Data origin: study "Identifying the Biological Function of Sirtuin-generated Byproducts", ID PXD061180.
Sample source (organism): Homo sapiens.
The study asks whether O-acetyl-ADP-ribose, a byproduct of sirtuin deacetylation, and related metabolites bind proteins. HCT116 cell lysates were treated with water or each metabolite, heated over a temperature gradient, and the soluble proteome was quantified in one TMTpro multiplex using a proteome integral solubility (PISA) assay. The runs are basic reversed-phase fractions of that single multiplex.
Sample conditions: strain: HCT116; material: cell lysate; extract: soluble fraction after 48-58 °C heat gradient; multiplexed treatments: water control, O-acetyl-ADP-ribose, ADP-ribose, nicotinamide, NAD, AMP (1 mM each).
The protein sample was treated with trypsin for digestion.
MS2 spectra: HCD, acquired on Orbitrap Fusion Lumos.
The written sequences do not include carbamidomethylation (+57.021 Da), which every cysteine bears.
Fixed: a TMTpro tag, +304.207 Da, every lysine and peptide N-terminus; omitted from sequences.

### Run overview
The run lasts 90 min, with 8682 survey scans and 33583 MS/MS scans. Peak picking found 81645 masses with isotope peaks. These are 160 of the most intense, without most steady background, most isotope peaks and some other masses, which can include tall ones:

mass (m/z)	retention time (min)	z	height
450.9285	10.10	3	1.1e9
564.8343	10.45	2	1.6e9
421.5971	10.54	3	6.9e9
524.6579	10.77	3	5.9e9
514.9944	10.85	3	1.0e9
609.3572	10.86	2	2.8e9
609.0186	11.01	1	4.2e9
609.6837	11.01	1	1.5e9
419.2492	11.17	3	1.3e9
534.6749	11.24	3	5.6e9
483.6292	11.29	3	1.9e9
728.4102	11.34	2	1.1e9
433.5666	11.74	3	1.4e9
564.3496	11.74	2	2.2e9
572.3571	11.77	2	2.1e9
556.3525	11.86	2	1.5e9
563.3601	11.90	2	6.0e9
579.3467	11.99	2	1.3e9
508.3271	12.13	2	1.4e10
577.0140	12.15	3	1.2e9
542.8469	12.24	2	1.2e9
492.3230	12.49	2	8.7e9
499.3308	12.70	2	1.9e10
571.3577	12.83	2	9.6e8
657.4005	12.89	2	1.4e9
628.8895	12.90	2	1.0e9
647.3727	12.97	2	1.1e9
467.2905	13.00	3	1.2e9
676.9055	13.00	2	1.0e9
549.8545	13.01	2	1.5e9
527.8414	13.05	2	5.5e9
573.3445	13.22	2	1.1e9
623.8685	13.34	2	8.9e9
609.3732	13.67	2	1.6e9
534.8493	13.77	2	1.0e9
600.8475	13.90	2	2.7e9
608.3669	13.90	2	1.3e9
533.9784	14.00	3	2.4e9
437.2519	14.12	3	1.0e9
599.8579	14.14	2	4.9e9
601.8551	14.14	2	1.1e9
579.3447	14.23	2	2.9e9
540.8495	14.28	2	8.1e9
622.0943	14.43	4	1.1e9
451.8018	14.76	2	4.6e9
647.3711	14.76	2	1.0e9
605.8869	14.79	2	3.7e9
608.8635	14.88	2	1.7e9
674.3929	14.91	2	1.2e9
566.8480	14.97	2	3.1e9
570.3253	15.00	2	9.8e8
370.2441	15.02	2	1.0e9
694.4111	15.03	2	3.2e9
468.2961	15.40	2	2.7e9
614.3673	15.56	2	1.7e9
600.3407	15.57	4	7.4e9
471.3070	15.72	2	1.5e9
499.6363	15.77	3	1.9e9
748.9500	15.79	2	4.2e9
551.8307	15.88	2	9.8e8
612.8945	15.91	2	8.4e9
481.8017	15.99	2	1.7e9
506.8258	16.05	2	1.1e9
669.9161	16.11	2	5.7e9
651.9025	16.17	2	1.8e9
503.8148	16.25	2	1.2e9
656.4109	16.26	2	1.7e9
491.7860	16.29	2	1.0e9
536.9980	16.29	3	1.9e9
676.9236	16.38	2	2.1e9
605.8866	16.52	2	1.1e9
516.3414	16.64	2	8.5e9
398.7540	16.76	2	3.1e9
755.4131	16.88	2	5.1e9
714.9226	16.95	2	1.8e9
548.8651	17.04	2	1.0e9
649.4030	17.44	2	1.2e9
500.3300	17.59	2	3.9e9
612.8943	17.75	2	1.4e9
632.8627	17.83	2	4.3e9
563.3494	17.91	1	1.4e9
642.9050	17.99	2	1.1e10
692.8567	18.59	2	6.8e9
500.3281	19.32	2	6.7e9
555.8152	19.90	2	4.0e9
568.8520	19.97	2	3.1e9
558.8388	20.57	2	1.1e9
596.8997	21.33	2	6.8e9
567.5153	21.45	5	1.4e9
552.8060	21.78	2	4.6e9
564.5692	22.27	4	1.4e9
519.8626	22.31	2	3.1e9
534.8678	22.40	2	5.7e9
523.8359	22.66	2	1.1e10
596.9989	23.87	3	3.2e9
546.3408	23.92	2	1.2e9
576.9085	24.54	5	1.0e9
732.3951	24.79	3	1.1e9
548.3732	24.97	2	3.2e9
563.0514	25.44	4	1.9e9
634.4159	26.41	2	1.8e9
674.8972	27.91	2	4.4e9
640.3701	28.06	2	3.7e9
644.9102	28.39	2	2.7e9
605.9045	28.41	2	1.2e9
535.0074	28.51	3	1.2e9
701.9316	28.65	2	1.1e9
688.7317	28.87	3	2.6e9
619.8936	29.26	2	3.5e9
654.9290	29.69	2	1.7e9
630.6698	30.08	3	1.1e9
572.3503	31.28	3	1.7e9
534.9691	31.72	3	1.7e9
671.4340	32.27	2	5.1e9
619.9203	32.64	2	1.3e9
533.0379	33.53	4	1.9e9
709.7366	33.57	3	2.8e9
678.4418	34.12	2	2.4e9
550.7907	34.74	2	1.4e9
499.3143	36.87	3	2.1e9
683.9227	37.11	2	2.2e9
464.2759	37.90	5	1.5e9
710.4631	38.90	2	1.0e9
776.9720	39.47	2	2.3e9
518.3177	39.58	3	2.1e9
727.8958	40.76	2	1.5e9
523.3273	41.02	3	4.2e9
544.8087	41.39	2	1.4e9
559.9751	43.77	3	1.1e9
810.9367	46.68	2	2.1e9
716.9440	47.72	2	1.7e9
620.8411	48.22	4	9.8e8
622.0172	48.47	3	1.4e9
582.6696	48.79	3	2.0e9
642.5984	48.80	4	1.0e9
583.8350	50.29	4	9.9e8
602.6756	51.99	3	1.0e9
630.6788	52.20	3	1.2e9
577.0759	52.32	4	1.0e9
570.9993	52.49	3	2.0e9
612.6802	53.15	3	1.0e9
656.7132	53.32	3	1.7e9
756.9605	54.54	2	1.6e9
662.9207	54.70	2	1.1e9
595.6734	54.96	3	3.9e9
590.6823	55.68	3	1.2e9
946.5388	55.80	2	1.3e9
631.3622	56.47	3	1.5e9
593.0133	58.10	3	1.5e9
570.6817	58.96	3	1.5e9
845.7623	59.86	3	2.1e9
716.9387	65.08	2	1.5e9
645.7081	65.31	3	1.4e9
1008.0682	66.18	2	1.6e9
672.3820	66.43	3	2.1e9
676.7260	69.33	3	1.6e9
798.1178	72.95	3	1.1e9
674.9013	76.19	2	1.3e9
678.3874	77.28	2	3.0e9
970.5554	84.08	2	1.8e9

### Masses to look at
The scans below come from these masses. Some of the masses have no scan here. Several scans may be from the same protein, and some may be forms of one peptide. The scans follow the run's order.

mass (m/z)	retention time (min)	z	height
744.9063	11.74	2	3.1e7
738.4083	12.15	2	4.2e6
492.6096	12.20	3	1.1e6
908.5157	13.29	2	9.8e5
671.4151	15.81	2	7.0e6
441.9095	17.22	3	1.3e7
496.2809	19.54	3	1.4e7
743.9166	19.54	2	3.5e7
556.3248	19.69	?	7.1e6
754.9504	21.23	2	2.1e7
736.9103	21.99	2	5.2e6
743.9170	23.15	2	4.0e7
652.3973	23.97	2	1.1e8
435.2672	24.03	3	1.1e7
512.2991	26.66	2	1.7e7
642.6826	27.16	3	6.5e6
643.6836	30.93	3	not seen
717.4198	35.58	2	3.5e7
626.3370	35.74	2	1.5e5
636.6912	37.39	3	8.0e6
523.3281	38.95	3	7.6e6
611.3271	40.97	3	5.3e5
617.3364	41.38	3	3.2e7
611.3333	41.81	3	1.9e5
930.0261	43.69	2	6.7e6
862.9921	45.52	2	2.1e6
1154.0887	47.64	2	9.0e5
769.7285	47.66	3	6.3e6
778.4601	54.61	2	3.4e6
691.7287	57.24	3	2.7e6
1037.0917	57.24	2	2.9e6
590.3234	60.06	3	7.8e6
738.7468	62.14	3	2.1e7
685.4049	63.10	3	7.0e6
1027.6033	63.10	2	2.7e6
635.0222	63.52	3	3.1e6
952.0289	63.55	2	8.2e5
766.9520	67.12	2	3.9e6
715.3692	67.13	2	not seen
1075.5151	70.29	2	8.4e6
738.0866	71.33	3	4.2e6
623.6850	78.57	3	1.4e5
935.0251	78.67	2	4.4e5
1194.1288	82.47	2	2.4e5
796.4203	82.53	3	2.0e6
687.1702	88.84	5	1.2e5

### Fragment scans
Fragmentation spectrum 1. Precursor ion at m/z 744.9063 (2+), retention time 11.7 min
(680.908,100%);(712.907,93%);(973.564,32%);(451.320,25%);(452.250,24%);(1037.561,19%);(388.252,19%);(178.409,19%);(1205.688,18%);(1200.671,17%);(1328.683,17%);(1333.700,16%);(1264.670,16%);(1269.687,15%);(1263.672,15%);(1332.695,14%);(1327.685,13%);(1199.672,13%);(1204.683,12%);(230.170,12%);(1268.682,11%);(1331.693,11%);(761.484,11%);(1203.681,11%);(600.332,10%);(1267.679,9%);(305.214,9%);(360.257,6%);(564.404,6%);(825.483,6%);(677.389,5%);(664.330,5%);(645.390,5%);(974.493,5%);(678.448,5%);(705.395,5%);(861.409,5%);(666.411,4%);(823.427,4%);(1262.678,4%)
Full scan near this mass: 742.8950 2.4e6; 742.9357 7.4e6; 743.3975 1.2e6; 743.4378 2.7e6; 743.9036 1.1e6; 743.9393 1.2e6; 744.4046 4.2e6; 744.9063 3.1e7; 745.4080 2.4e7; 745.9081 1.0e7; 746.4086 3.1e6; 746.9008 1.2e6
Interpreted peaks:
305.21	intact tag
451.32	y1
452.25	b1
564.40	y2
600.33	b3-CH4SO
664.33	b3
678.45	y3
712.91	prec-CH4SO++
761.48	y4-CH4SO
825.48	y4
861.41	b5-CH4SO
973.56	y6-CH4SO
974.49	b6-CH4SO
1037.56	y6
Sequence: M[+15.9949]PDM[+15.9949]NIK
Conf.: fairly confident, 90%
Protein: Neuroblast differentiation-associated protein AHNAK (AHNAK, Q09666)

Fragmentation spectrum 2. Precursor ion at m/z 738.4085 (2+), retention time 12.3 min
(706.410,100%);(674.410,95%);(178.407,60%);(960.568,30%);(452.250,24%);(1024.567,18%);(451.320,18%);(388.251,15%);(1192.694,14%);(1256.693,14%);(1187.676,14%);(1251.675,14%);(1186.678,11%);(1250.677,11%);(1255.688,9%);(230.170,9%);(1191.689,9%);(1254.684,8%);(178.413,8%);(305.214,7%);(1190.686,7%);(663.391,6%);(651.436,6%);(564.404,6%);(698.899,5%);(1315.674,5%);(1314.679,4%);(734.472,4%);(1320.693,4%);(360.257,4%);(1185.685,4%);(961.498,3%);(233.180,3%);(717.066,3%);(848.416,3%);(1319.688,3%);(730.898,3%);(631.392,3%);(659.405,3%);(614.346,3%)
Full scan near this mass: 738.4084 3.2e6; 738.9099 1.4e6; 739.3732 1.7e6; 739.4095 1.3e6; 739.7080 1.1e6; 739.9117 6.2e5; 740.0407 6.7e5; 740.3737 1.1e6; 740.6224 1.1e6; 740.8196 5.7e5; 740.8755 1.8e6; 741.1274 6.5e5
Interpreted peaks:
305.21	intact tag
451.32	y1
452.25	b1
564.40	y2
614.35	b3-CH4SO
651.44	y3
706.41	prec-CH4SO++
734.47	y4-CH4SO
848.42	b5-CH4SO
960.57	y6-CH4SO
961.50	b6-CH4SO
1024.57	y6
Sequence: M[+15.9949]PEM[+15.9949]SIK
Conf.: fairly confident, 90%
Protein: Neuroblast differentiation-associated protein AHNAK (AHNAK, Q09666)

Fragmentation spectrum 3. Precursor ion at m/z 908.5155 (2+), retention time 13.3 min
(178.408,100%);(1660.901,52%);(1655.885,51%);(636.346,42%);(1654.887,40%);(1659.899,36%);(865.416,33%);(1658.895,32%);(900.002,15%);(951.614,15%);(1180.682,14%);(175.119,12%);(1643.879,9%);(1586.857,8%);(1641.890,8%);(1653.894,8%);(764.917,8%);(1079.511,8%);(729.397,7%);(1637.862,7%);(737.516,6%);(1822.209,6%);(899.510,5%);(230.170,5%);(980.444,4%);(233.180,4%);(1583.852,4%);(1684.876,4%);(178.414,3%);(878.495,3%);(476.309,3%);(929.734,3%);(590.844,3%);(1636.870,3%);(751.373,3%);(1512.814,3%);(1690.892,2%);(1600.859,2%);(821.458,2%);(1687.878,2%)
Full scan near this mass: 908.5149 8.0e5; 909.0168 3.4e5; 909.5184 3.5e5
Interpreted peaks:
175.12	y1
590.84	b5++
636.35	y5
729.40	b7++
737.52	b1
751.37	y6
764.92	b8++
821.46	b9++
865.42	y7
899.51	prec-H2O++
900.00	prec-NH3++
951.61	b3
980.44	y8
1079.51	y9
1180.68	b5
Sequence: KVDNDYNALR
Conf.: confident, 99%
Protein: Unconventional prefoldin RPB5 interactor 1 (URI1, O94763)

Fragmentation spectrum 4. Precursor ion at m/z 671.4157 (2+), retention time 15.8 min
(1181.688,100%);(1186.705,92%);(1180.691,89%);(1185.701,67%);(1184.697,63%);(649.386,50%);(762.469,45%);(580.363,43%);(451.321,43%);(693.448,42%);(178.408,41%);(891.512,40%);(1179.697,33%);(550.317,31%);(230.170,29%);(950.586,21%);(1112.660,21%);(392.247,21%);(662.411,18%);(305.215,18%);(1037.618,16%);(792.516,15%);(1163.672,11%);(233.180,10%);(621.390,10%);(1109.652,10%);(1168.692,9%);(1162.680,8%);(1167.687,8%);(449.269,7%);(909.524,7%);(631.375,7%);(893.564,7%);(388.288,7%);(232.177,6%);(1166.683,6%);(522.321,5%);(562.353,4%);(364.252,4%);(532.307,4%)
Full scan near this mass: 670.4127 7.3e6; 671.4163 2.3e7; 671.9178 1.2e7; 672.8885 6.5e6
Interpreted peaks:
305.22	intact tag
364.25	a1
392.25	b1
449.27	b2
451.32	y1
522.32	a3
532.31	b3-H2O
550.32	b3
562.35	y2-H2O
580.36	y2
621.39	a4
631.38	b4-H2O
649.39	b4
662.41	prec-H2O++
693.45	y3
762.47	b5
792.52	y4
891.51	b6
893.56	y5
950.59	y6
Sequence: SGTVIEK
Conf.: confident, 99%
Protein: Unconventional prefoldin RPB5 interactor 1 (URI1, O94763)

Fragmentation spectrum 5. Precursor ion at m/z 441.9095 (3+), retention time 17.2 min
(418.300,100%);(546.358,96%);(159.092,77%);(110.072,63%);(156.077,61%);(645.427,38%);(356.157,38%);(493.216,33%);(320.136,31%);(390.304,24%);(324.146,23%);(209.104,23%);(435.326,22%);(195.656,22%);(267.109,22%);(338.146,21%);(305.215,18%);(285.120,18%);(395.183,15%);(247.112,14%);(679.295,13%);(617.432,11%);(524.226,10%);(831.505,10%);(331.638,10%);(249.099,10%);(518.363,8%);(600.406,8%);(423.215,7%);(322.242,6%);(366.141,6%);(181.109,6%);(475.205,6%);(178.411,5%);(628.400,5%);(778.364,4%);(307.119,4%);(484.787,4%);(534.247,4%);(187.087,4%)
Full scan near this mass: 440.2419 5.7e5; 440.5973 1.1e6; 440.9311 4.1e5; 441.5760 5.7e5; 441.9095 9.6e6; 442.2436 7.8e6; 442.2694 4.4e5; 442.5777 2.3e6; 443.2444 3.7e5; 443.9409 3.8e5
Interpreted peaks:
110.07	Imm-H
156.08	y1
159.09	Imm-W
181.11	internal HA-CO
209.10	internal HA
247.11	y4++
267.11	y2-H2O
285.12	y2
305.22	intact tag
324.15	internal WH
338.15	y3-H2O
356.16	y3
390.30	a1
395.18	internal WHA
418.30	b1
423.22	internal VWH
475.21	y4-H2O
484.79	b5++
493.22	y4
518.36	a2
524.23	internal WHAE
546.36	b2
617.43	a3
628.40	b3-NH3
645.43	b3
679.30	y5
778.36	y6
831.51	b4
Sequence: IQVWHAEH
Conf.: confident, 99%
Protein: Ezrin (EZR, P15311)

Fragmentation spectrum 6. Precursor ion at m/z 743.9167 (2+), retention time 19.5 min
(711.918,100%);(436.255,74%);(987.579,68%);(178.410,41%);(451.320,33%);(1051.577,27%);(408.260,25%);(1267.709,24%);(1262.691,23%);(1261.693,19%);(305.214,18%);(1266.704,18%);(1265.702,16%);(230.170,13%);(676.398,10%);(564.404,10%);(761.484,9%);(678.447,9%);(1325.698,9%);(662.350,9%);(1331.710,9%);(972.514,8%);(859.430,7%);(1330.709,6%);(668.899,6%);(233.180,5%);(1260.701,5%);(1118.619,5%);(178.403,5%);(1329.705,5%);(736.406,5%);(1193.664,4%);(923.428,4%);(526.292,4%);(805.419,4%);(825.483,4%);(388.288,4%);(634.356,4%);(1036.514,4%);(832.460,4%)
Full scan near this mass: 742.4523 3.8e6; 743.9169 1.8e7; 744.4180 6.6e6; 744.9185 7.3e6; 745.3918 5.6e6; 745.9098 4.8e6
Interpreted peaks:
305.21	intact tag
408.26	a1
436.26	b1
451.32	y1
526.29	y6++
564.40	y2
634.36	a3
662.35	b3
678.45	y3
711.92	prec-CH4SO++
761.48	y4-CH4SO
825.48	y4
859.43	b5-CH4SO
923.43	b5
972.51	b6-CH4SO
987.58	y6-CH4SO
1036.51	b6
1051.58	y6
Sequence: MPEM[+15.9949]NIK
Conf.: confident, 99%
Protein: Neuroblast differentiation-associated protein AHNAK (AHNAK, Q09666)

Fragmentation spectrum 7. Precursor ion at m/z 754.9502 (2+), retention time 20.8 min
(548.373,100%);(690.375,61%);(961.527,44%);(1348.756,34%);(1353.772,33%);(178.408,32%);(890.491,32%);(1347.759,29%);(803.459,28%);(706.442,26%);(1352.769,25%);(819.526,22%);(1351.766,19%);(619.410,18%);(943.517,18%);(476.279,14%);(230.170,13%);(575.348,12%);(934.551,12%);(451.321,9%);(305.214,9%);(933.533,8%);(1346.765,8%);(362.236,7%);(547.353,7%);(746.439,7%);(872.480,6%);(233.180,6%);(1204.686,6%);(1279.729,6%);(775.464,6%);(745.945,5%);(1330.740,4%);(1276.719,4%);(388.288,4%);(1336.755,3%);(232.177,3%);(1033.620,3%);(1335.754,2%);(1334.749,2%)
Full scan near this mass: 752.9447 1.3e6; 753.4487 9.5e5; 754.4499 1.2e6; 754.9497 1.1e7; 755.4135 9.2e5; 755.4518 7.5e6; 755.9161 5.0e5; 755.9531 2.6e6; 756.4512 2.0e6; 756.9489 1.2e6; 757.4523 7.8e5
Interpreted peaks:
305.21	intact tag
362.24	b1
451.32	y1
476.28	b2
547.35	a3
548.37	y2
575.35	b3
619.41	y3
690.38	b4
706.44	y4
745.95	prec-H2O++
746.44	prec-NH3++
775.46	a5
803.46	b5
819.53	y5
872.48	b6-H2O
890.49	b6
933.53	a7
934.55	y6
943.52	b7-H2O
961.53	b7
1033.62	y7
Sequence: GNVDISAPK
Conf.: confident, 99%
Protein: Neuroblast differentiation-associated protein AHNAK (AHNAK, Q09666)

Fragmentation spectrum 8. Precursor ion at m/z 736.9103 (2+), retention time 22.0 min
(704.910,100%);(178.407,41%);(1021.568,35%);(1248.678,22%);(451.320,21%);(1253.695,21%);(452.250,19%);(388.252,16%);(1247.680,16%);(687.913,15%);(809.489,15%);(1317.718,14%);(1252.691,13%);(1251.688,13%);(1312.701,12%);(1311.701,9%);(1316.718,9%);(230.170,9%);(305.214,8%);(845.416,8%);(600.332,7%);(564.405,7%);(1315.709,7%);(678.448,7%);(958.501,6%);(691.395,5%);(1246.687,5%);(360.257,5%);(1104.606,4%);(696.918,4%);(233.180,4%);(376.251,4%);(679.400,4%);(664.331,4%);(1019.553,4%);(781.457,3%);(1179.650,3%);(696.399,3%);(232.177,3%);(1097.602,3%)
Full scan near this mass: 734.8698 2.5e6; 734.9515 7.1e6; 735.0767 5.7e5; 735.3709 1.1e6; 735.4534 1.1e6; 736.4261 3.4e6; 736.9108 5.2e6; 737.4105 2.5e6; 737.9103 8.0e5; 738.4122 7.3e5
Against scan 1, this peptide measures about 15.99 Da lighter. Shared peaks include that scan's b1, b3, y1, y2 and y3. Moved by the same mass: scan 1's y4 to 809.49, y6 to 1021.57.
Interpreted peaks:
305.21	intact tag
451.32	y1
452.25	b1
564.41	y2
600.33	b3-CH4SO
664.33	b3
678.45	y3
704.91	prec-CH4SO++
809.49	y4
845.42	b5-CH4SO
958.50	b6-CH4SO
1021.57	y6
Sequence: M[+15.9949]PDMNIK
Conf.: confident, 99%
Protein: Neuroblast differentiation-associated protein AHNAK (AHNAK, Q09666)

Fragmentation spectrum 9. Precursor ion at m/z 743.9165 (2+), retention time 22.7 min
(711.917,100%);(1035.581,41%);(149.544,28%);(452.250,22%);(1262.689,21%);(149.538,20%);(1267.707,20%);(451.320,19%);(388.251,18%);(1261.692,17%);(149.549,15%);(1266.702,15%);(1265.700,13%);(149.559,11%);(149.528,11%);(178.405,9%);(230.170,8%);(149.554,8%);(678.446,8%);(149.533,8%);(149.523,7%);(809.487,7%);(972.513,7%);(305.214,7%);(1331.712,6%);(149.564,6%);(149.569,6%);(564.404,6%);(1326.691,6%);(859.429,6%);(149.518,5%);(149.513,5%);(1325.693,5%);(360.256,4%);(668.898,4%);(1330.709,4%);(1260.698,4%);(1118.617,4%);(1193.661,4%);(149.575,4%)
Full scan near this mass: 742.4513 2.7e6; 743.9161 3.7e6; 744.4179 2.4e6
Same precursor as scan 6, but 3 min later. A modification may sit on another residue here, which would move the fragments between the two sites. Shared peaks include that scan's y1, y2 and y3.
Interpreted peaks:
305.21	intact tag
451.32	y1
452.25	b1
564.40	y2
678.45	y3
711.92	prec-CH4SO++
809.49	y4
859.43	b5-CH4SO
972.51	b6-CH4SO
1035.58	y6
Sequence: M[+15.9949]PEMNIK
Conf.: confident, 99%
Protein: Neuroblast differentiation-associated protein AHNAK (AHNAK, Q09666)

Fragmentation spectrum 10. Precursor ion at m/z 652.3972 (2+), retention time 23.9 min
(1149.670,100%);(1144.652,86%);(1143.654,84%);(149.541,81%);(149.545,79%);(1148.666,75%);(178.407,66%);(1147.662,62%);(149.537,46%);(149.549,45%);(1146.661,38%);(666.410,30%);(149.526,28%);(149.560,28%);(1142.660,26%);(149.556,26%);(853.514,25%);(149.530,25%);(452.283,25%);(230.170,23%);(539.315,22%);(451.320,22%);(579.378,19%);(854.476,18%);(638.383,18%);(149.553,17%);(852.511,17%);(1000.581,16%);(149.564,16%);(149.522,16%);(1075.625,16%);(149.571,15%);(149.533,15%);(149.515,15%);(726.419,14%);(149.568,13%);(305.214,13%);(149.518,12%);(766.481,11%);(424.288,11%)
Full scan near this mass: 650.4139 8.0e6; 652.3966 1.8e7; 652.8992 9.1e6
Interpreted peaks:
305.21	intact tag
424.29	a1
451.32	y1
452.28	b1
539.32	b2
579.38	y3
638.38	b3
666.41	y4
852.51	y6
Sequence: FSVSGAK
Conf.: fairly confident, 90%
Protein: Neuroblast differentiation-associated protein AHNAK (AHNAK, Q09666)

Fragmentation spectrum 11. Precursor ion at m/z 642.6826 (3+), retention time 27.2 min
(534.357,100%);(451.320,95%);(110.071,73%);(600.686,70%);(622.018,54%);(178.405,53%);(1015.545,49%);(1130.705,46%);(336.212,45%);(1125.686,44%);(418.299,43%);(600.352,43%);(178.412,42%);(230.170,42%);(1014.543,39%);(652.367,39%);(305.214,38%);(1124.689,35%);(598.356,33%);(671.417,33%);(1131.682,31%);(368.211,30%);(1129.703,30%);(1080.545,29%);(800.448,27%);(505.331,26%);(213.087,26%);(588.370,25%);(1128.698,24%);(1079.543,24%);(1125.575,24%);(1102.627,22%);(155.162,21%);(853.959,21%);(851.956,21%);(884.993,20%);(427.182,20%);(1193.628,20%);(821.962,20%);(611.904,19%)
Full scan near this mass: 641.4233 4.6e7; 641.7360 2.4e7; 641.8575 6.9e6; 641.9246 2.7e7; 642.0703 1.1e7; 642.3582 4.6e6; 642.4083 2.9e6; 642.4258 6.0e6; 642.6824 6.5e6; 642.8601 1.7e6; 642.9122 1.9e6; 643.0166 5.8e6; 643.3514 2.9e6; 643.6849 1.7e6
Interpreted peaks:
110.07	Imm-H
305.21	intact tag
336.21	y3-CH4SO++
368.21	y3++
418.30	b1
427.18	internal PDVD
451.32	y1
505.33	b2
534.36	y2-CH4SO
588.37	b3-CH4SO
598.36	y2
652.37	b3
671.42	y3-CH4SO
800.45	b5-CH4SO
1014.54	b7-CH4SO
1015.55	b7-CH4SO M+1
Sequence: ISM[+15.9949]PDVDLHM[+15.9949]K
Conf.: confident, 99%
Protein: Neuroblast differentiation-associated protein AHNAK (AHNAK, Q09666)

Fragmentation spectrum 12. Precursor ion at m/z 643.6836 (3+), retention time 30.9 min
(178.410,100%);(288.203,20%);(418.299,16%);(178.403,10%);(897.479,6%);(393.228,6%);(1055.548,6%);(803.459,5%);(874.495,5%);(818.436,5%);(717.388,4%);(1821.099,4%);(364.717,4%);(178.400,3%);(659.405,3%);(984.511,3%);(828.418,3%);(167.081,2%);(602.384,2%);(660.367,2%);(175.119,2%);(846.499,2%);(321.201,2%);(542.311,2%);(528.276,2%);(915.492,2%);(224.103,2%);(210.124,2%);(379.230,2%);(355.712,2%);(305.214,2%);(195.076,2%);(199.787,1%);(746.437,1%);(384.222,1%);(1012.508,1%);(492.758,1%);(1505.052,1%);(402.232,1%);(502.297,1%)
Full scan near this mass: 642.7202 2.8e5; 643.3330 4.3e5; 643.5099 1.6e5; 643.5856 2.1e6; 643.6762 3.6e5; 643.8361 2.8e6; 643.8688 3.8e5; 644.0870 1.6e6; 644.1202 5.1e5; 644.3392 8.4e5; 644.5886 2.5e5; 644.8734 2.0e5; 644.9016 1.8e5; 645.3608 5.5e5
Interpreted peaks:
175.12	y1
288.20	y2
305.21	intact tag
418.30	b1
492.76	y10++
502.30	y4
528.28	y11++
602.38	b3
659.41	b4
660.37	y6
717.39	y7
746.44	b5
803.46	b6
818.44	y8
846.50	a7
874.50	b7
897.48	y9-H2O
915.49	y9
984.51	y10
1055.55	y11
Sequence: LPSGSGAAS[-18.0106]PTGSAVDIR
Conf.: fairly confident, 90%
Protein: Neuroblast differentiation-associated protein AHNAK (AHNAK, Q09666)

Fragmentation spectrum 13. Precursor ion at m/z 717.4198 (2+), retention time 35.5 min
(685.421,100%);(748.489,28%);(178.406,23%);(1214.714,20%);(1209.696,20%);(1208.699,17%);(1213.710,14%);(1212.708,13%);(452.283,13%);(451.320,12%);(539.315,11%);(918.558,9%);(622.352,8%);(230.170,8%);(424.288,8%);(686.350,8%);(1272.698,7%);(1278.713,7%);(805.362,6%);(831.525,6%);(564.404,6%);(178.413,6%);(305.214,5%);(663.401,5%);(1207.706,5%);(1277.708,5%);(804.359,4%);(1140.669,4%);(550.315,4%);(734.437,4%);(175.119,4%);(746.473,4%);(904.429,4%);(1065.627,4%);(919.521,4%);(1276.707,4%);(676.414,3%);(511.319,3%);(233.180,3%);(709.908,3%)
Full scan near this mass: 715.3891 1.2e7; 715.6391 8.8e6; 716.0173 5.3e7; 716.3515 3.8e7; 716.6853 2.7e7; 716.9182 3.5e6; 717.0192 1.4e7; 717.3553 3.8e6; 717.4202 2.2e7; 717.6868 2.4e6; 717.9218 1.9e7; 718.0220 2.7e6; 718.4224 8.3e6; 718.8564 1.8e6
Interpreted peaks:
305.21	intact tag
424.29	a1
451.32	y1
452.28	b1
511.32	a2
539.32	b2
564.40	y2
622.35	b3-CH4SO
685.42	prec-CH4SO++
686.35	b3
748.49	y4
831.53	y5-CH4SO
918.56	y6-CH4SO
919.52	b6-CH4SO
Sequence: FSM[+15.9949]PSLK
Conf.: confident, 99%
Protein: Neuroblast differentiation-associated protein AHNAK (AHNAK, Q09666)

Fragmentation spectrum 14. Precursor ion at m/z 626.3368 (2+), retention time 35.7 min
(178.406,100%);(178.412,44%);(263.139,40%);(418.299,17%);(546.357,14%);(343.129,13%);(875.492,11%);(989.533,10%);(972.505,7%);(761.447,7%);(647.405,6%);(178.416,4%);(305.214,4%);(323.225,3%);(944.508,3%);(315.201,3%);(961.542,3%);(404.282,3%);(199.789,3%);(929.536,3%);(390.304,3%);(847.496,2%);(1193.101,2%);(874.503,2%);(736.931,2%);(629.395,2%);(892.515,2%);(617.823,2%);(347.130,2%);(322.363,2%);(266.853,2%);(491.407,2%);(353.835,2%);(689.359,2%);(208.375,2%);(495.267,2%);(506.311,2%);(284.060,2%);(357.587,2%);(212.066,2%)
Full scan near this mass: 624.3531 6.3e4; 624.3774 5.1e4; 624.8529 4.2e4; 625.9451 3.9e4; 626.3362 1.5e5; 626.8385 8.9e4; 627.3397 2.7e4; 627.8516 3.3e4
Interpreted peaks:
263.14	y2
305.21	intact tag
390.30	a1
418.30	b1
546.36	b2
617.82	prec-NH3++
629.40	b3-H2O
647.41	b3
761.45	b4
847.50	a5
875.49	b5
961.54	a6
972.51	b6-NH3
989.53	b6
Sequence: IQTNNNPF
Conf.: confident, 99%
Protein: Transcription factor p65 (RELA, Q04206)

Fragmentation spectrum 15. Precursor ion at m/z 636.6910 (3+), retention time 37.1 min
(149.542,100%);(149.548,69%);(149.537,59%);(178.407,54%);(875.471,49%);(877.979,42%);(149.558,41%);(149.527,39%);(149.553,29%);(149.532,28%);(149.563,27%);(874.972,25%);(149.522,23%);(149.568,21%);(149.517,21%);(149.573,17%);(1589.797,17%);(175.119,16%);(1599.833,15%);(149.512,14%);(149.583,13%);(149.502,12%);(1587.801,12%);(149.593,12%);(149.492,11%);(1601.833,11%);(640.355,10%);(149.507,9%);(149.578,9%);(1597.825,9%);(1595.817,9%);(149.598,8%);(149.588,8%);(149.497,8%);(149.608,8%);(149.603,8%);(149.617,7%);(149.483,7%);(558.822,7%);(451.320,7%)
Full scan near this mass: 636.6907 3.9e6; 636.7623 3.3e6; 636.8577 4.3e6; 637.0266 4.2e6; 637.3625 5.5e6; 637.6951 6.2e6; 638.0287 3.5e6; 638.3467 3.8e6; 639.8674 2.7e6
Interpreted peaks: none made
Sequence: no confident match

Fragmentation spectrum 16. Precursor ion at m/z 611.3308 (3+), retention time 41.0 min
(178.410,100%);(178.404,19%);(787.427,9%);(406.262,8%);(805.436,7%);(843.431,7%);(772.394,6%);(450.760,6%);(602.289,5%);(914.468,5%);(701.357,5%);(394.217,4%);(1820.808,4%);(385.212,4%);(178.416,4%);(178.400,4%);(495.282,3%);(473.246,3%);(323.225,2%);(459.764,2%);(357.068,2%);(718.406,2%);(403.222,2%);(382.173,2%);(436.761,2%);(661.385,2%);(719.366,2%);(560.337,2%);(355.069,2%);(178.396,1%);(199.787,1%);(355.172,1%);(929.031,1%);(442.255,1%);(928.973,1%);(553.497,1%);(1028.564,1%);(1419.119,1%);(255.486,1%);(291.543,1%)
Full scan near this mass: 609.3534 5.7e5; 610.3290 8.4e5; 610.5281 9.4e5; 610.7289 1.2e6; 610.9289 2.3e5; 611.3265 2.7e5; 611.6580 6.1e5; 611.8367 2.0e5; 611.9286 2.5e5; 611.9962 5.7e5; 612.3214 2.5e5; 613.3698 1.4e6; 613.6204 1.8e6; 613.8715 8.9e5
Interpreted peaks:
355.17	y4-NH3
406.26	b1
473.25	y5
560.34	b3
602.29	y6
661.39	b4
701.36	y7
718.41	b5
772.39	y8
787.43	b6-H2O
805.44	b6
843.43	y9
914.47	y10
Sequence: TPGTGSLAAAVETAS[-18.0106]GR
Conf.: leaning, 70%
Other contenders: TPGTGSLAAAVET[-18.0106]ASGR (doubtful, 15%)
Localization is not certain.
Protein: Chronophin (PDXP, Q96GD0)

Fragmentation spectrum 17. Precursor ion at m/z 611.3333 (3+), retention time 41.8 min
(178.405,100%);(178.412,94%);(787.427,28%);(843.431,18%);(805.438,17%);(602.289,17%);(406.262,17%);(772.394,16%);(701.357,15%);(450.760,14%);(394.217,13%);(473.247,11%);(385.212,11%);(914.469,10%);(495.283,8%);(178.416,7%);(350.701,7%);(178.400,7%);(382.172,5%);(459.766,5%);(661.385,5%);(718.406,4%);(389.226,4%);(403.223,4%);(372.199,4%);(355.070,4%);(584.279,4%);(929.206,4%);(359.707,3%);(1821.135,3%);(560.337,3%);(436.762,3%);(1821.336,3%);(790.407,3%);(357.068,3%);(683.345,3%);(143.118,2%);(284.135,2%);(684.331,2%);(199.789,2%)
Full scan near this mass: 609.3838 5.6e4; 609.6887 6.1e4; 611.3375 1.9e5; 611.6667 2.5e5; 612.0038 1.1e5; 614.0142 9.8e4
Interpreted peaks:
284.14	y3-NH3
372.20	y4
406.26	b1
473.25	y5
560.34	b3
584.28	y6-H2O
602.29	y6
661.39	b4
683.35	y7-H2O
684.33	y7-NH3
701.36	y7
718.41	b5
772.39	y8
787.43	b6-H2O
805.44	b6
843.43	y9
914.47	y10
Sequence: TPGTGSLAAAVETAS[-18.0106]GR
Conf.: fairly confident, 85%
Protein: Chronophin (PDXP, Q96GD0)

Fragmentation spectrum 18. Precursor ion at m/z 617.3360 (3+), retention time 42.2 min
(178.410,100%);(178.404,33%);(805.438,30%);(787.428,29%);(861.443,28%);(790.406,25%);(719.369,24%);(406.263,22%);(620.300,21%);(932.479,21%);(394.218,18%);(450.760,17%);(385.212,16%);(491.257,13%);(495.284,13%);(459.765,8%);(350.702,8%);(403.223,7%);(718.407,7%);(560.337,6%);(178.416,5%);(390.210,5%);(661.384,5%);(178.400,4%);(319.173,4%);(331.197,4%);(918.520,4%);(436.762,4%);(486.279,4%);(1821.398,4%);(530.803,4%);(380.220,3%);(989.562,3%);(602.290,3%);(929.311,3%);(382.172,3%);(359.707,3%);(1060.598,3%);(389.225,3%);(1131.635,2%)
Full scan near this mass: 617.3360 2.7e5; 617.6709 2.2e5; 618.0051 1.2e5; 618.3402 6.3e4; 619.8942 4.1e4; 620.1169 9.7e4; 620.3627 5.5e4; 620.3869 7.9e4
Compared with scan 17, this peptide measures about 18.01 Da heavier. Recurring here: scan 17's b1, b3, b4, b5 and b6. Shifted by that mass: that scan's y4 to 390.21, y5 to 491.26, y6 to 620.30, y7 to 719.37, y8 to 790.41.
Interpreted peaks:
319.17	y3
390.21	y4
406.26	b1
491.26	y5
560.34	b3
602.29	y6-H2O
620.30	y6
661.38	b4
718.41	b5
719.37	y7
787.43	b6-H2O
790.41	y8
805.44	b6
861.44	y9
918.52	b7
932.48	y10
989.56	b8
1060.60	b9
1131.64	b10
Sequence: TPGTGSLAAAVETASGR
Conf.: confident, 99%
Protein: Chronophin (PDXP, Q96GD0)

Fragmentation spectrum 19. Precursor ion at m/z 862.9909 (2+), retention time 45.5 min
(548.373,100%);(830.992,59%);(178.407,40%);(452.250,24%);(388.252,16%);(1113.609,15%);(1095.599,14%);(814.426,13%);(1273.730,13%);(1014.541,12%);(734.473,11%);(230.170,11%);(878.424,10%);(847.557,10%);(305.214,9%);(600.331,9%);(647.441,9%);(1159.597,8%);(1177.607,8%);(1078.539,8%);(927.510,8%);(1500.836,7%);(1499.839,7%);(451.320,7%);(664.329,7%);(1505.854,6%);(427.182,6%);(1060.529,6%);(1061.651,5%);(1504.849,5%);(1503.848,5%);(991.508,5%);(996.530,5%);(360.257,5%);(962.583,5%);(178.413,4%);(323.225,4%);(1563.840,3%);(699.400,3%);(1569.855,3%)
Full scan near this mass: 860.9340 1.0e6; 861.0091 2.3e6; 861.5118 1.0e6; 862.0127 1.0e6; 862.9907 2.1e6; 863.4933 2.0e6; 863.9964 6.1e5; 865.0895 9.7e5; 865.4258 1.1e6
Interpreted peaks:
305.21	intact tag
427.18	internal PDVD
451.32	y1
452.25	b1
548.37	y2
600.33	b3-CH4SO
647.44	y3
664.33	b3
699.40	b4-CH4SO
734.47	y4
814.43	b5-CH4SO
830.99	prec-CH4SO++
847.56	y5
878.42	b5
927.51	b6-CH4SO
962.58	y6
991.51	b6
1014.54	b7-CH4SO
1060.53	b7-H2O
1061.65	y7
1078.54	b7
1113.61	b8-CH4SO
1159.60	b8-H2O
1177.61	b8
1273.73	y9
Sequence: M[+15.9949]PDVDISVPK
Conf.: confident, 99%
Protein: Neuroblast differentiation-associated protein AHNAK (AHNAK, Q09666)

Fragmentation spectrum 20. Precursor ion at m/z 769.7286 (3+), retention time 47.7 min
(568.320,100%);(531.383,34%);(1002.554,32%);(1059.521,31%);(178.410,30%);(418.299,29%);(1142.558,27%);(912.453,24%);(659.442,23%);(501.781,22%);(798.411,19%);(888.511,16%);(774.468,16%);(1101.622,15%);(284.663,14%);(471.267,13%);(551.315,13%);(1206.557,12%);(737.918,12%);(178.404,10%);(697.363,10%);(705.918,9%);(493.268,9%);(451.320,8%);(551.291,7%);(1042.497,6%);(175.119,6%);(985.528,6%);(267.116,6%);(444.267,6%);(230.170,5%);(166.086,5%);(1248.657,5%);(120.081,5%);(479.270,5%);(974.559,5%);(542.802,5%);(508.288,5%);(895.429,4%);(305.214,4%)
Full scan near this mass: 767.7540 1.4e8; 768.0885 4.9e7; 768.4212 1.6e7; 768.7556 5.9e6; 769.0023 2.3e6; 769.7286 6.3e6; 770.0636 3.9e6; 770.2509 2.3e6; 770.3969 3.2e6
Interpreted peaks:
120.08	Imm-F
175.12	y1
284.66	y6++
305.21	intact tag
418.30	b1
471.27	y5
531.38	b2
551.29	y6-NH3
568.32	y6
659.44	b3
697.36	y7
774.47	b4
798.41	y8
888.51	b5
895.43	y9-NH3
912.45	y9
974.56	a6
985.53	b6-NH3
1002.55	b6
1042.50	y10-NH3
1059.52	y10
1101.62	b7
1142.56	y11-CH4SO
1206.56	y11
1248.66	b8
Sequence: LLQDNNVM[+15.9949]FNTEPPAGAR
Conf.: confident, 99%
Protein: E3 ubiquitin-protein ligase RNF31 (RNF31, Q96EP0)

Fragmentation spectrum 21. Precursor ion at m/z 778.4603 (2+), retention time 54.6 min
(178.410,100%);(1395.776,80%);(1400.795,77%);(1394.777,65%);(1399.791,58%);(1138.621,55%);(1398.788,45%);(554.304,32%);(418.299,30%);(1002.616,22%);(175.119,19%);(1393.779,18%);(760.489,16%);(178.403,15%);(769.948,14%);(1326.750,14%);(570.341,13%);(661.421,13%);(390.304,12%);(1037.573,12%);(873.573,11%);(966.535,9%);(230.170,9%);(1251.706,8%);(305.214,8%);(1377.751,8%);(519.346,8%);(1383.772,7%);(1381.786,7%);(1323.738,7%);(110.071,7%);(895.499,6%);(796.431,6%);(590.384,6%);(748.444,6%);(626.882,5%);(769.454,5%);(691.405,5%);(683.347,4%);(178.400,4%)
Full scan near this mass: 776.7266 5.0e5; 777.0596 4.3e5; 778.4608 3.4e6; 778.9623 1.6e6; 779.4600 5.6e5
Interpreted peaks:
110.07	Imm-H
175.12	y1
305.21	intact tag
390.30	a1
418.30	b1
519.35	b2
554.30	y4
570.34	b8++
590.38	b3
626.88	b9++
661.42	b4
683.35	y5
691.41	b10++
760.49	b5
769.45	prec-H2O++
769.95	prec-NH3++
796.43	y6
873.57	b6
895.50	y7
966.54	y8
1002.62	b7
1037.57	y9
1138.62	y10
Sequence: ITAAVIEHLER
Conf.: confident, 99%
Protein: Glutamyl-tRNA(Gln) amidotransferase subunit C, mitochondrial (GATC, O43716)

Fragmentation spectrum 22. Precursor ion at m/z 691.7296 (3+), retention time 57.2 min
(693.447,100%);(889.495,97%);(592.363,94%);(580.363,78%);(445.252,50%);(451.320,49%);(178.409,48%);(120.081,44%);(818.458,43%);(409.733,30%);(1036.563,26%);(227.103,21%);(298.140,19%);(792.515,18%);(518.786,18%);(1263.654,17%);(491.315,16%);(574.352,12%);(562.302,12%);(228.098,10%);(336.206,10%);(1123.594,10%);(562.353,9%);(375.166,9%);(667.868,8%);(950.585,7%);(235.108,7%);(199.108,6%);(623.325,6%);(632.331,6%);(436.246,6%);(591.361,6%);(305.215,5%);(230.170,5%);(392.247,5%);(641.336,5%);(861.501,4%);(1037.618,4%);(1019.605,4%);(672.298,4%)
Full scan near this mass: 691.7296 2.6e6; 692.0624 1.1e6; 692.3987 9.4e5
Against scan 4, this peptide measures about 731.35 Da heavier. The peaks in common include that scan's b1, y1, y2, y3, y4 and y6.
Interpreted peaks:
120.08	Imm-F
199.11	internal TP
227.10	internal PE
235.11	internal FS
298.14	internal PEA
305.22	intact tag
392.25	b1
451.32	y1
491.32	b2
562.35	y2-H2O
574.35	b3-H2O
580.36	y2
592.36	b3
693.45	y3
792.52	y4
818.46	b5
861.50	a6
889.50	b6
950.59	y6
1019.61	y7-H2O
1036.56	b7
1037.62	y7
1123.59	b8
1263.65	b10-H2O
Sequence: SVTPEAFSGTVIEK
Conf.: confident, 99%
Protein: Unconventional prefoldin RPB5 interactor 1 (URI1, O94763)

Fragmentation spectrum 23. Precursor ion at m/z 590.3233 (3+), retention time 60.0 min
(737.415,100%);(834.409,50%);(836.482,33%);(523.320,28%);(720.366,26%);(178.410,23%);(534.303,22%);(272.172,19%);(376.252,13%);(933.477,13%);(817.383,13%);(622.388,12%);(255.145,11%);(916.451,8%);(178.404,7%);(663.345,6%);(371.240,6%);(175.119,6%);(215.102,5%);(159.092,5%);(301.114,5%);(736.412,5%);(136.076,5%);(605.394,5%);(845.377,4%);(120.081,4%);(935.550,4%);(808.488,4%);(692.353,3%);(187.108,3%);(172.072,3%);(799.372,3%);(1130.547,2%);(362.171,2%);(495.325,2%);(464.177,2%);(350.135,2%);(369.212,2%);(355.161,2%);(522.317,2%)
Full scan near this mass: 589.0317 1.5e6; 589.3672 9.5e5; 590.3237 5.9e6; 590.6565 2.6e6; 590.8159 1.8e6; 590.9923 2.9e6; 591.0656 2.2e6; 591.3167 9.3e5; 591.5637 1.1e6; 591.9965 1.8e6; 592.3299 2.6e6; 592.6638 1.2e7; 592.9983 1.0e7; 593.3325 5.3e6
Interpreted peaks:
120.08	Imm-F
136.08	Imm-Y
172.07	internal NG
175.12	y1
187.11	internal VD-CO
215.10	internal VD
255.15	y2-NH3
272.17	y2
301.11	internal NGE
350.14	internal GEY
362.17	internal FVD
371.24	y3
376.25	b1
464.18	internal NGEY
495.33	a2
523.32	b2
534.30	y4
622.39	b3
663.35	y5
720.37	y6
737.42	b4
808.49	a5
817.38	y7-NH3
834.41	y7
836.48	b5
916.45	y8-NH3
933.48	y8
935.55	b6
1130.55	y10-NH3
Sequence: AFVDVVNGEYVPR
Conf.: confident, 99%
Protein: Unconventional prefoldin RPB5 interactor 1 (URI1, O94763)

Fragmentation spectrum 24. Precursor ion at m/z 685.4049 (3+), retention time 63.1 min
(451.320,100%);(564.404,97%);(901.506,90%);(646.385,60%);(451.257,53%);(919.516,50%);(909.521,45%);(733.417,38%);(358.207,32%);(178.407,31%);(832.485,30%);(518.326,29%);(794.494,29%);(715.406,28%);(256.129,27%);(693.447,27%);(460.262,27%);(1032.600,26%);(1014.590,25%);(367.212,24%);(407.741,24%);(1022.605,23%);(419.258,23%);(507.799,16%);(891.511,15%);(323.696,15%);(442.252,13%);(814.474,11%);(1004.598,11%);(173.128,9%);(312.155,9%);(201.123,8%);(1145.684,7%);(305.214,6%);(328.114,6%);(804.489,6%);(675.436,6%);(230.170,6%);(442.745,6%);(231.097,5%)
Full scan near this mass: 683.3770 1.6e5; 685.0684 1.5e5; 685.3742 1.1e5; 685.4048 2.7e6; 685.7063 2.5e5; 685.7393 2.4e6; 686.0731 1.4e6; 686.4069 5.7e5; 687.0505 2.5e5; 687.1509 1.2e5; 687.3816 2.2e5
Interpreted peaks:
173.13	internal SI-CO
201.12	internal SI
231.10	internal TE
305.21	intact tag
419.26	b1
451.32	y1
518.33	b2
564.40	y2
646.39	b3
675.44	y3-H2O
693.45	y3
715.41	b4-H2O
733.42	b4
794.49	y4
804.49	a5
814.47	b5-H2O
832.49	b5
891.51	y5-H2O
901.51	b6-H2O
909.52	y5
919.52	b6
1004.60	y6-H2O
1014.59	b7-H2O
1022.61	y6
1032.60	b7
1145.68	b8
Sequence: NVQSVSIIDTELK
Conf.: confident, 99%
Protein: Pachytene checkpoint protein 2 homolog (TRIP13, Q15645)

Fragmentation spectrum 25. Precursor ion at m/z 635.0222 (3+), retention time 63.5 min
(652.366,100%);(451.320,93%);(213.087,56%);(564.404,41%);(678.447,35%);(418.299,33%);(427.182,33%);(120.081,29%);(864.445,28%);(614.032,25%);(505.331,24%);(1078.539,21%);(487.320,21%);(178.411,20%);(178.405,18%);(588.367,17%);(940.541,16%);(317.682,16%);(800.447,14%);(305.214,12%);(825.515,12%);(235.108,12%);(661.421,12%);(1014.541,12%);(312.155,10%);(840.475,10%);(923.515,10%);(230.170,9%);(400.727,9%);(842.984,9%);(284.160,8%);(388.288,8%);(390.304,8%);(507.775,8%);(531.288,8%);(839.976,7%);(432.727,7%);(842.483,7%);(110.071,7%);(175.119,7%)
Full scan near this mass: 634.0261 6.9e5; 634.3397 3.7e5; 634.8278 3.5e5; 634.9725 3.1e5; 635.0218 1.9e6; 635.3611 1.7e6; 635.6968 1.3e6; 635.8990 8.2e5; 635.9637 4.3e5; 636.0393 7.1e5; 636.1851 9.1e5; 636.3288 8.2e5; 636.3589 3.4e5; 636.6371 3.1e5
Interpreted peaks:
120.08	Imm-F
213.09	internal PD
305.21	intact tag
312.16	internal PDV
390.30	a1
418.30	b1
427.18	internal PDVD
451.32	y1
487.32	b2-H2O
505.33	b2
564.40	y2
588.37	b3-CH4SO
652.37	b3
661.42	y3-NH3
678.45	y3
800.45	b5-CH4SO
825.52	y4
864.45	b5
923.52	y5-NH3
940.54	y5
1014.54	b7-CH4SO
1078.54	b7
Sequence: ISM[+15.9949]PDVDFNLK
Conf.: confident, 99%
Protein: Neuroblast differentiation-associated protein AHNAK (AHNAK, Q09666)

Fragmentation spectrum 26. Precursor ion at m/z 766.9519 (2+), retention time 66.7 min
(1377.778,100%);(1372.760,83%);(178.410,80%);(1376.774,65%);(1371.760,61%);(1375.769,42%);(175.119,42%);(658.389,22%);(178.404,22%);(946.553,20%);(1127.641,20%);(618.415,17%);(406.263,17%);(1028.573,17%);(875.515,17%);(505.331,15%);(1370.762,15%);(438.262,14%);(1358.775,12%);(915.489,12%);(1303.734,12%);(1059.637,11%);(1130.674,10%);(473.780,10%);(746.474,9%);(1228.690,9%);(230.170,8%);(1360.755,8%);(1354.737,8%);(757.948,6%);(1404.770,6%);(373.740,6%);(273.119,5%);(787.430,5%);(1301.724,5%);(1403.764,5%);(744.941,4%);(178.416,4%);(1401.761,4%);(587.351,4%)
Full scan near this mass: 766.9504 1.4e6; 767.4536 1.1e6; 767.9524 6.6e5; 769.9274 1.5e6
Interpreted peaks:
175.12	y1
273.12	y2-NH3
406.26	b1
505.33	b2
587.35	y5
618.42	b3
658.39	y6
746.47	b4
757.95	prec-H2O++
787.43	y7
875.52	b5
915.49	y8
946.55	b6
1028.57	y9
1059.64	b7
1127.64	y10
1130.67	b8
1358.78	b10
Sequence: TVIQEALALDR
Conf.: confident, 99%
Protein: Serine/threonine-protein kinase 11-interacting protein (STK11IP, Q8N1F8)

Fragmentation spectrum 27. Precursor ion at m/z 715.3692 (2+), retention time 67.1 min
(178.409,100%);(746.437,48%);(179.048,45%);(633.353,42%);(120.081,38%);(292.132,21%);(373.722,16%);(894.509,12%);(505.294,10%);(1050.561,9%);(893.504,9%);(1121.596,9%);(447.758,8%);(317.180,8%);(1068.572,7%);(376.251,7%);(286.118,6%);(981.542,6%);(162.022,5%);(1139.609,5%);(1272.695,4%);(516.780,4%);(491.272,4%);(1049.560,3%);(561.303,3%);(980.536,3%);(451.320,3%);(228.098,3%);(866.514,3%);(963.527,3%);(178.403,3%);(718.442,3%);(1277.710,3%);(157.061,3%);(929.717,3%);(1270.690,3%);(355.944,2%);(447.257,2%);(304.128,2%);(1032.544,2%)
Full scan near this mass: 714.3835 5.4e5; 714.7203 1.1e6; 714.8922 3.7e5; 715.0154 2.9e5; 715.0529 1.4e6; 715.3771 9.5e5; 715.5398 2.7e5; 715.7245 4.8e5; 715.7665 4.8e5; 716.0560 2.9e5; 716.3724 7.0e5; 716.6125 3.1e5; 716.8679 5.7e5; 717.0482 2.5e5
Interpreted peaks:
120.08	Imm-F
179.05	y1
292.13	y2
376.25	b1
505.29	b2
633.35	b3
718.44	a4
746.44	b4
893.50	b5
980.54	b6
1049.56	b7-H2O
Sequence: AEQLFSSALC
Conf.: confident, 99%
Protein: Chronophin (PDXP, Q96GD0)

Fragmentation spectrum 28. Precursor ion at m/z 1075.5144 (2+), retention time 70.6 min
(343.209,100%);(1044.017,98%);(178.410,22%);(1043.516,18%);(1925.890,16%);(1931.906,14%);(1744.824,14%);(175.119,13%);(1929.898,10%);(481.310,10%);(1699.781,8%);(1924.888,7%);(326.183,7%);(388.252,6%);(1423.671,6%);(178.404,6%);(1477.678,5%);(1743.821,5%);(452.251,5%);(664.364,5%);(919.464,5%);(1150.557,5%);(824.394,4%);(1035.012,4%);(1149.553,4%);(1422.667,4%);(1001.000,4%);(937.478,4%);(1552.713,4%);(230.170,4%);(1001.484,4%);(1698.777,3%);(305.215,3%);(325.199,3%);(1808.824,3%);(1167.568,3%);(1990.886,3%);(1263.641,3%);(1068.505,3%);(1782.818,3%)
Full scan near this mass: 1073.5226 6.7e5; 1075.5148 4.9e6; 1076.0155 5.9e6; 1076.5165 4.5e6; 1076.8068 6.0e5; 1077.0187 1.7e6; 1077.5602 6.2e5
Interpreted peaks:
175.12	y1
305.22	intact tag
325.20	y3-H2O
326.18	y3-NH3
343.21	y3
452.25	b1
664.36	b3-CH4SO
824.39	b4-CH4SO
919.46	y8
937.48	b5-CH4SO
1001.48	b5
1043.52	prec-CH4SO++
1149.55	y10
1150.56	y10 M+1
1167.57	b7-CH4SO
1422.67	y12
1423.67	y12 M+1
1698.78	y14
1743.82	b12-CH4SO
Sequence: M[+15.9949]FECITENFSIDPAR
Conf.: fairly confident, 85%
Protein: Chronophin (PDXP, Q96GD0) (or a close relative)

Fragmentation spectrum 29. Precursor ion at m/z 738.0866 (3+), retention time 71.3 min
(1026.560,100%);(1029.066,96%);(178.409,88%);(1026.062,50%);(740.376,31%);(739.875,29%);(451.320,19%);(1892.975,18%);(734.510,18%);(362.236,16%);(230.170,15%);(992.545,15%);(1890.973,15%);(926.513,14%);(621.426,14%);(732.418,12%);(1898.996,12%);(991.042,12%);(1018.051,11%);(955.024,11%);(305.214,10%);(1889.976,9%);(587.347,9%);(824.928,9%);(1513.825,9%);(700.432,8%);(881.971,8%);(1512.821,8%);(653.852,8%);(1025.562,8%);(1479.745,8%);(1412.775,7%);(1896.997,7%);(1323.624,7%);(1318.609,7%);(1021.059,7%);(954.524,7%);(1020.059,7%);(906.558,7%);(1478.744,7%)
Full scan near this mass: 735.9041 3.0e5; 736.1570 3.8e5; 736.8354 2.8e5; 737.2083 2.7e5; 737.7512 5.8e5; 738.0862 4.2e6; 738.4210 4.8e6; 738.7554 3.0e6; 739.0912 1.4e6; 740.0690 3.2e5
Interpreted peaks:
305.21	intact tag
362.24	b1
451.32	y1
587.35	b3
621.43	y3
700.43	b4
732.42	prec-NH3+++
734.51	y4
906.56	y6
1025.56	b8-NH3
1478.74	b12
1479.75	b12 M+1
1512.82	y12
1513.83	y12 M+1
Sequence: GPQITGPSLEGDLGLK plus a sodium ion in place of a proton (+21.982 Da), site not determined
Conf.: tentative, 40%
Protein: Neuroblast differentiation-associated protein AHNAK (AHNAK, Q09666), if the peptide is right

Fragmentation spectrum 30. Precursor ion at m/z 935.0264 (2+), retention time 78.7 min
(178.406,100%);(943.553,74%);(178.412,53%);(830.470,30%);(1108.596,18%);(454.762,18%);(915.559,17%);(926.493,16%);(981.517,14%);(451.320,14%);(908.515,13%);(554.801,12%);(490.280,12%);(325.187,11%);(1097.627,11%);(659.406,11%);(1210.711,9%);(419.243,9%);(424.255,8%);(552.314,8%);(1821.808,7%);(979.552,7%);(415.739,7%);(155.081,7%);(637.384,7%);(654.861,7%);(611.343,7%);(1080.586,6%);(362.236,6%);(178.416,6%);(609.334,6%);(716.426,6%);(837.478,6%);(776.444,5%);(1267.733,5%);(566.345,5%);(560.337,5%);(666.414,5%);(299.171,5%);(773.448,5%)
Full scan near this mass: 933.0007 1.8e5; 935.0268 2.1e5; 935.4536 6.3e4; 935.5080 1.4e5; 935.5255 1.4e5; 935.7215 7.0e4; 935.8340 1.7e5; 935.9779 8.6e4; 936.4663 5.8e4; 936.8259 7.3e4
Interpreted peaks:
299.17	internal QGL
325.19	internal GGLP
362.24	b1
424.26	internal PGIGV
552.31	internal PGIGVQ
560.34	b3
659.41	b4
716.43	b5
773.45	b6
830.47	b7
915.56	a8
926.49	y10
943.55	b8
1097.63	b10
1210.71	b11
1267.73	b12
Sequence: GPTVGGGLPGIGVQGLEG
Conf.: confident, 99%
Protein: Neuroblast differentiation-associated protein AHNAK (AHNAK, Q09666)

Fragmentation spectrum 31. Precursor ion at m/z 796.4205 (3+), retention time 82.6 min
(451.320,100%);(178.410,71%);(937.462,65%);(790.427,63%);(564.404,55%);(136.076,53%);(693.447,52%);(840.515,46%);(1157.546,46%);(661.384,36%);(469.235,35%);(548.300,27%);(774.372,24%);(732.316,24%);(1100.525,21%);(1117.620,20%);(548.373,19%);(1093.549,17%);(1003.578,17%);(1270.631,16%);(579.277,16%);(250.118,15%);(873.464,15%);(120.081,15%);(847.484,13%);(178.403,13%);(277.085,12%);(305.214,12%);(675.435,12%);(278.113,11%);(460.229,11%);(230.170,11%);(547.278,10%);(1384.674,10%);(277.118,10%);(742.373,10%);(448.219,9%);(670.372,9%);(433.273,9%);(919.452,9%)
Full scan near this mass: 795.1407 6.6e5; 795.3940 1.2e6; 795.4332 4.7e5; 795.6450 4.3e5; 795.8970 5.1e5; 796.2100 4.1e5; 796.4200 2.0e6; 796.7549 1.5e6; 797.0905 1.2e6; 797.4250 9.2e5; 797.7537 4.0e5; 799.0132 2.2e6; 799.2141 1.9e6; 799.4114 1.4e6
Interpreted peaks:
120.08	Imm-F
136.08	Imm-Y
250.12	internal NY-CO
277.09	internal EM[+15.9949]
277.12	internal FE
278.11	internal NY
305.21	intact tag
433.27	b1
448.22	internal YGIN
451.32	y1
548.30	b2
564.40	y2
661.38	b3
675.44	y3-H2O
693.45	y3
790.43	b4
840.52	y4
873.46	b5-CH4SO
919.45	b5-H2O
937.46	b5
1003.58	y5
1093.55	b7-CH4SO
1100.53	b6
1117.62	y6
1157.55	b7
1270.63	b8
1384.67	b9
Sequence: QDLEM[+15.9949]YGINYFEIK
Conf.: confident, 99%
Protein: Ezrin (EZR, P15311)

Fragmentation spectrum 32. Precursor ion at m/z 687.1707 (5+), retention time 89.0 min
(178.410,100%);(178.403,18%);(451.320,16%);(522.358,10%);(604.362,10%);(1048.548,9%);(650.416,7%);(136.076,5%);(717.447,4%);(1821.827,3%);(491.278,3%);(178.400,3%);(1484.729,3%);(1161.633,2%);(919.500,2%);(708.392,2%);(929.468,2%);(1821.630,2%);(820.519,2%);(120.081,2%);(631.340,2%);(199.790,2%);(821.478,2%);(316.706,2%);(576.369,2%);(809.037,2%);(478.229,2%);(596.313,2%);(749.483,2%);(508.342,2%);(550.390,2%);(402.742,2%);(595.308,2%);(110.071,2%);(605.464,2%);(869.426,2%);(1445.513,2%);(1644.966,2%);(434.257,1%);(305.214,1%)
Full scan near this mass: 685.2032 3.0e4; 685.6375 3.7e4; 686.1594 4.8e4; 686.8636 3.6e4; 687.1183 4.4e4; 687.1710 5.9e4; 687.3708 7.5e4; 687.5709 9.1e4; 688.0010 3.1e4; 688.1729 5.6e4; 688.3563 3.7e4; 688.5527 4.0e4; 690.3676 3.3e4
Interpreted peaks:
136.08	Imm-Y
305.21	intact tag
434.26	b1
451.32	y1
491.28	b2
522.36	y2
576.37	a3
595.31	internal PPETAV
604.36	b3
650.42	y3
717.45	b4
749.48	y4
820.52	y5
919.50	b6
1048.55	b7
1161.63	b8
1484.73	b10
Sequence: EGILSDEIYCPPETAVLLGSYAVQAK
Conf.: confident, 99%
Protein: Ezrin (EZR, P15311)

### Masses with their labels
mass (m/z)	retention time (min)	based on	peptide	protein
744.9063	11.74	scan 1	M[+15.9949]PDM[+15.9949]NIK	AHNAK
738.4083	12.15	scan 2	M[+15.9949]PEM[+15.9949]SIK	AHNAK
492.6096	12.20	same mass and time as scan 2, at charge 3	M[+15.9949]PEM[+15.9949]SIK	AHNAK
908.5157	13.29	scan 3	KVDNDYNALR	URI1
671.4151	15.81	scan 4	SGTVIEK	URI1
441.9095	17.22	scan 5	IQVWHAEH	EZR
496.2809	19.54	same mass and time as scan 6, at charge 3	MPEM[+15.9949]NIK	AHNAK
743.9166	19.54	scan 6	MPEM[+15.9949]NIK	AHNAK
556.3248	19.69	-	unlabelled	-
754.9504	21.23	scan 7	GNVDISAPK	AHNAK
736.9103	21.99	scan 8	M[+15.9949]PDMNIK	AHNAK
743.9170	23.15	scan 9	M[+15.9949]PEMNIK	AHNAK
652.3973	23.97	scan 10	FSVSGAK	AHNAK
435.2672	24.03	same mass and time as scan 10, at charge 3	FSVSGAK	AHNAK
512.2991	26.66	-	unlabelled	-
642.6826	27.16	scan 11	ISM[+15.9949]PDVDLHM[+15.9949]K	AHNAK
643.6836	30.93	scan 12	LPSGSGAAS[-18.0106]PTGSAVDIR	AHNAK
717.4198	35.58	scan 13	FSM[+15.9949]PSLK	AHNAK
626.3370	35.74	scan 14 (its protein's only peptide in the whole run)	IQTNNNPF	RELA (rests on one peptide)
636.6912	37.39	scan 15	unlabelled	-
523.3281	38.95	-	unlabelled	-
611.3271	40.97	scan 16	TPGTGSLAAAVETAS[-18.0106]GR (site uncertain)	PDXP
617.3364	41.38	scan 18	TPGTGSLAAAVETASGR	PDXP
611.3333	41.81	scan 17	TPGTGSLAAAVETAS[-18.0106]GR	PDXP
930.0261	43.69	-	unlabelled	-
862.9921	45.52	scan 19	M[+15.9949]PDVDISVPK	AHNAK
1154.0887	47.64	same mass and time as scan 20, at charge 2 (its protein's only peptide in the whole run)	LLQDNNVM[+15.9949]FNTEPPAGAR	RNF31 (rests on one peptide)
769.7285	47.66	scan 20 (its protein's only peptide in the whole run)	LLQDNNVM[+15.9949]FNTEPPAGAR	RNF31 (rests on one peptide)
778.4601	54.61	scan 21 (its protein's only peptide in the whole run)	ITAAVIEHLER	GATC (rests on one peptide)
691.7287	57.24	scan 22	SVTPEAFSGTVIEK	URI1
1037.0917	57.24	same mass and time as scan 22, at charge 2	SVTPEAFSGTVIEK	URI1
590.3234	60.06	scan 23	AFVDVVNGEYVPR	URI1
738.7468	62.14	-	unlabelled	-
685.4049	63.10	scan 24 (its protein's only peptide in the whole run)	NVQSVSIIDTELK	TRIP13 (rests on one peptide)
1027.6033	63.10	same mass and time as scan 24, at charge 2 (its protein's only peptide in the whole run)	NVQSVSIIDTELK	TRIP13 (rests on one peptide)
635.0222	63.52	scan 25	ISM[+15.9949]PDVDFNLK	AHNAK
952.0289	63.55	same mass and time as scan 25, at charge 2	ISM[+15.9949]PDVDFNLK	AHNAK
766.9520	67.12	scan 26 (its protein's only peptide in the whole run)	TVIQEALALDR	STK11IP (rests on one peptide)
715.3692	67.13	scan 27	AEQLFSSALC	PDXP
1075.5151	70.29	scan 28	M[+15.9949]FECITENFSIDPAR	PDXP (or a close relative)
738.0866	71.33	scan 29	GPQITGPSLEGDLGLK, carrying a sodium ion in place of a proton (+21.982 Da) at an undetermined site (only a guess)	AHNAK, if the peptide is right
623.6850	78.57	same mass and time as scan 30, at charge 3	GPTVGGGLPGIGVQGLEG	AHNAK
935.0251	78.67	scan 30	GPTVGGGLPGIGVQGLEG	AHNAK
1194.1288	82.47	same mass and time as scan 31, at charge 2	QDLEM[+15.9949]YGINYFEIK	EZR
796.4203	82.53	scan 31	QDLEM[+15.9949]YGINYFEIK	EZR
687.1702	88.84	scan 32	EGILSDEIYCPPETAVLLGSYAVQAK	EZR

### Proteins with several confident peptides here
- Scans 1, 2, 6, 7, 8, 9, 10, 11, 12, 13, 19, 25 and 30: 11 peptides of Neuroblast differentiation-associated protein AHNAK (AHNAK, Q09666). These scans cover residues 208-225, 439-445, 808-814, 946-956, 1006-1012, 1083-1091, 1441-1447, 2312-2322, 3533-3539, 5145-5154 and 5473-5490 of its 5890 residues. Scan 29 may belong here too.
- Scans 3, 4, 22 and 23: 4 peptides of Unconventional prefoldin RPB5 interactor 1 (URI1, O94763). These scans cover residues 53-62, 394-406 and 471-484 of its 535 residues.
- Scans 5, 31 and 32: 3 peptides of Ezrin (EZR, P15311). These scans cover residues 108-133, 172-179 and 196-209 of its 586 residues.
- Scans 16, 17, 18, 27 and 28: 3 peptides of Chronophin (PDXP, Q96GD0). These scans cover residues 82-91, 190-206 and 218-232 of its 296 residues. 1 of the peptides could also come from a close relative.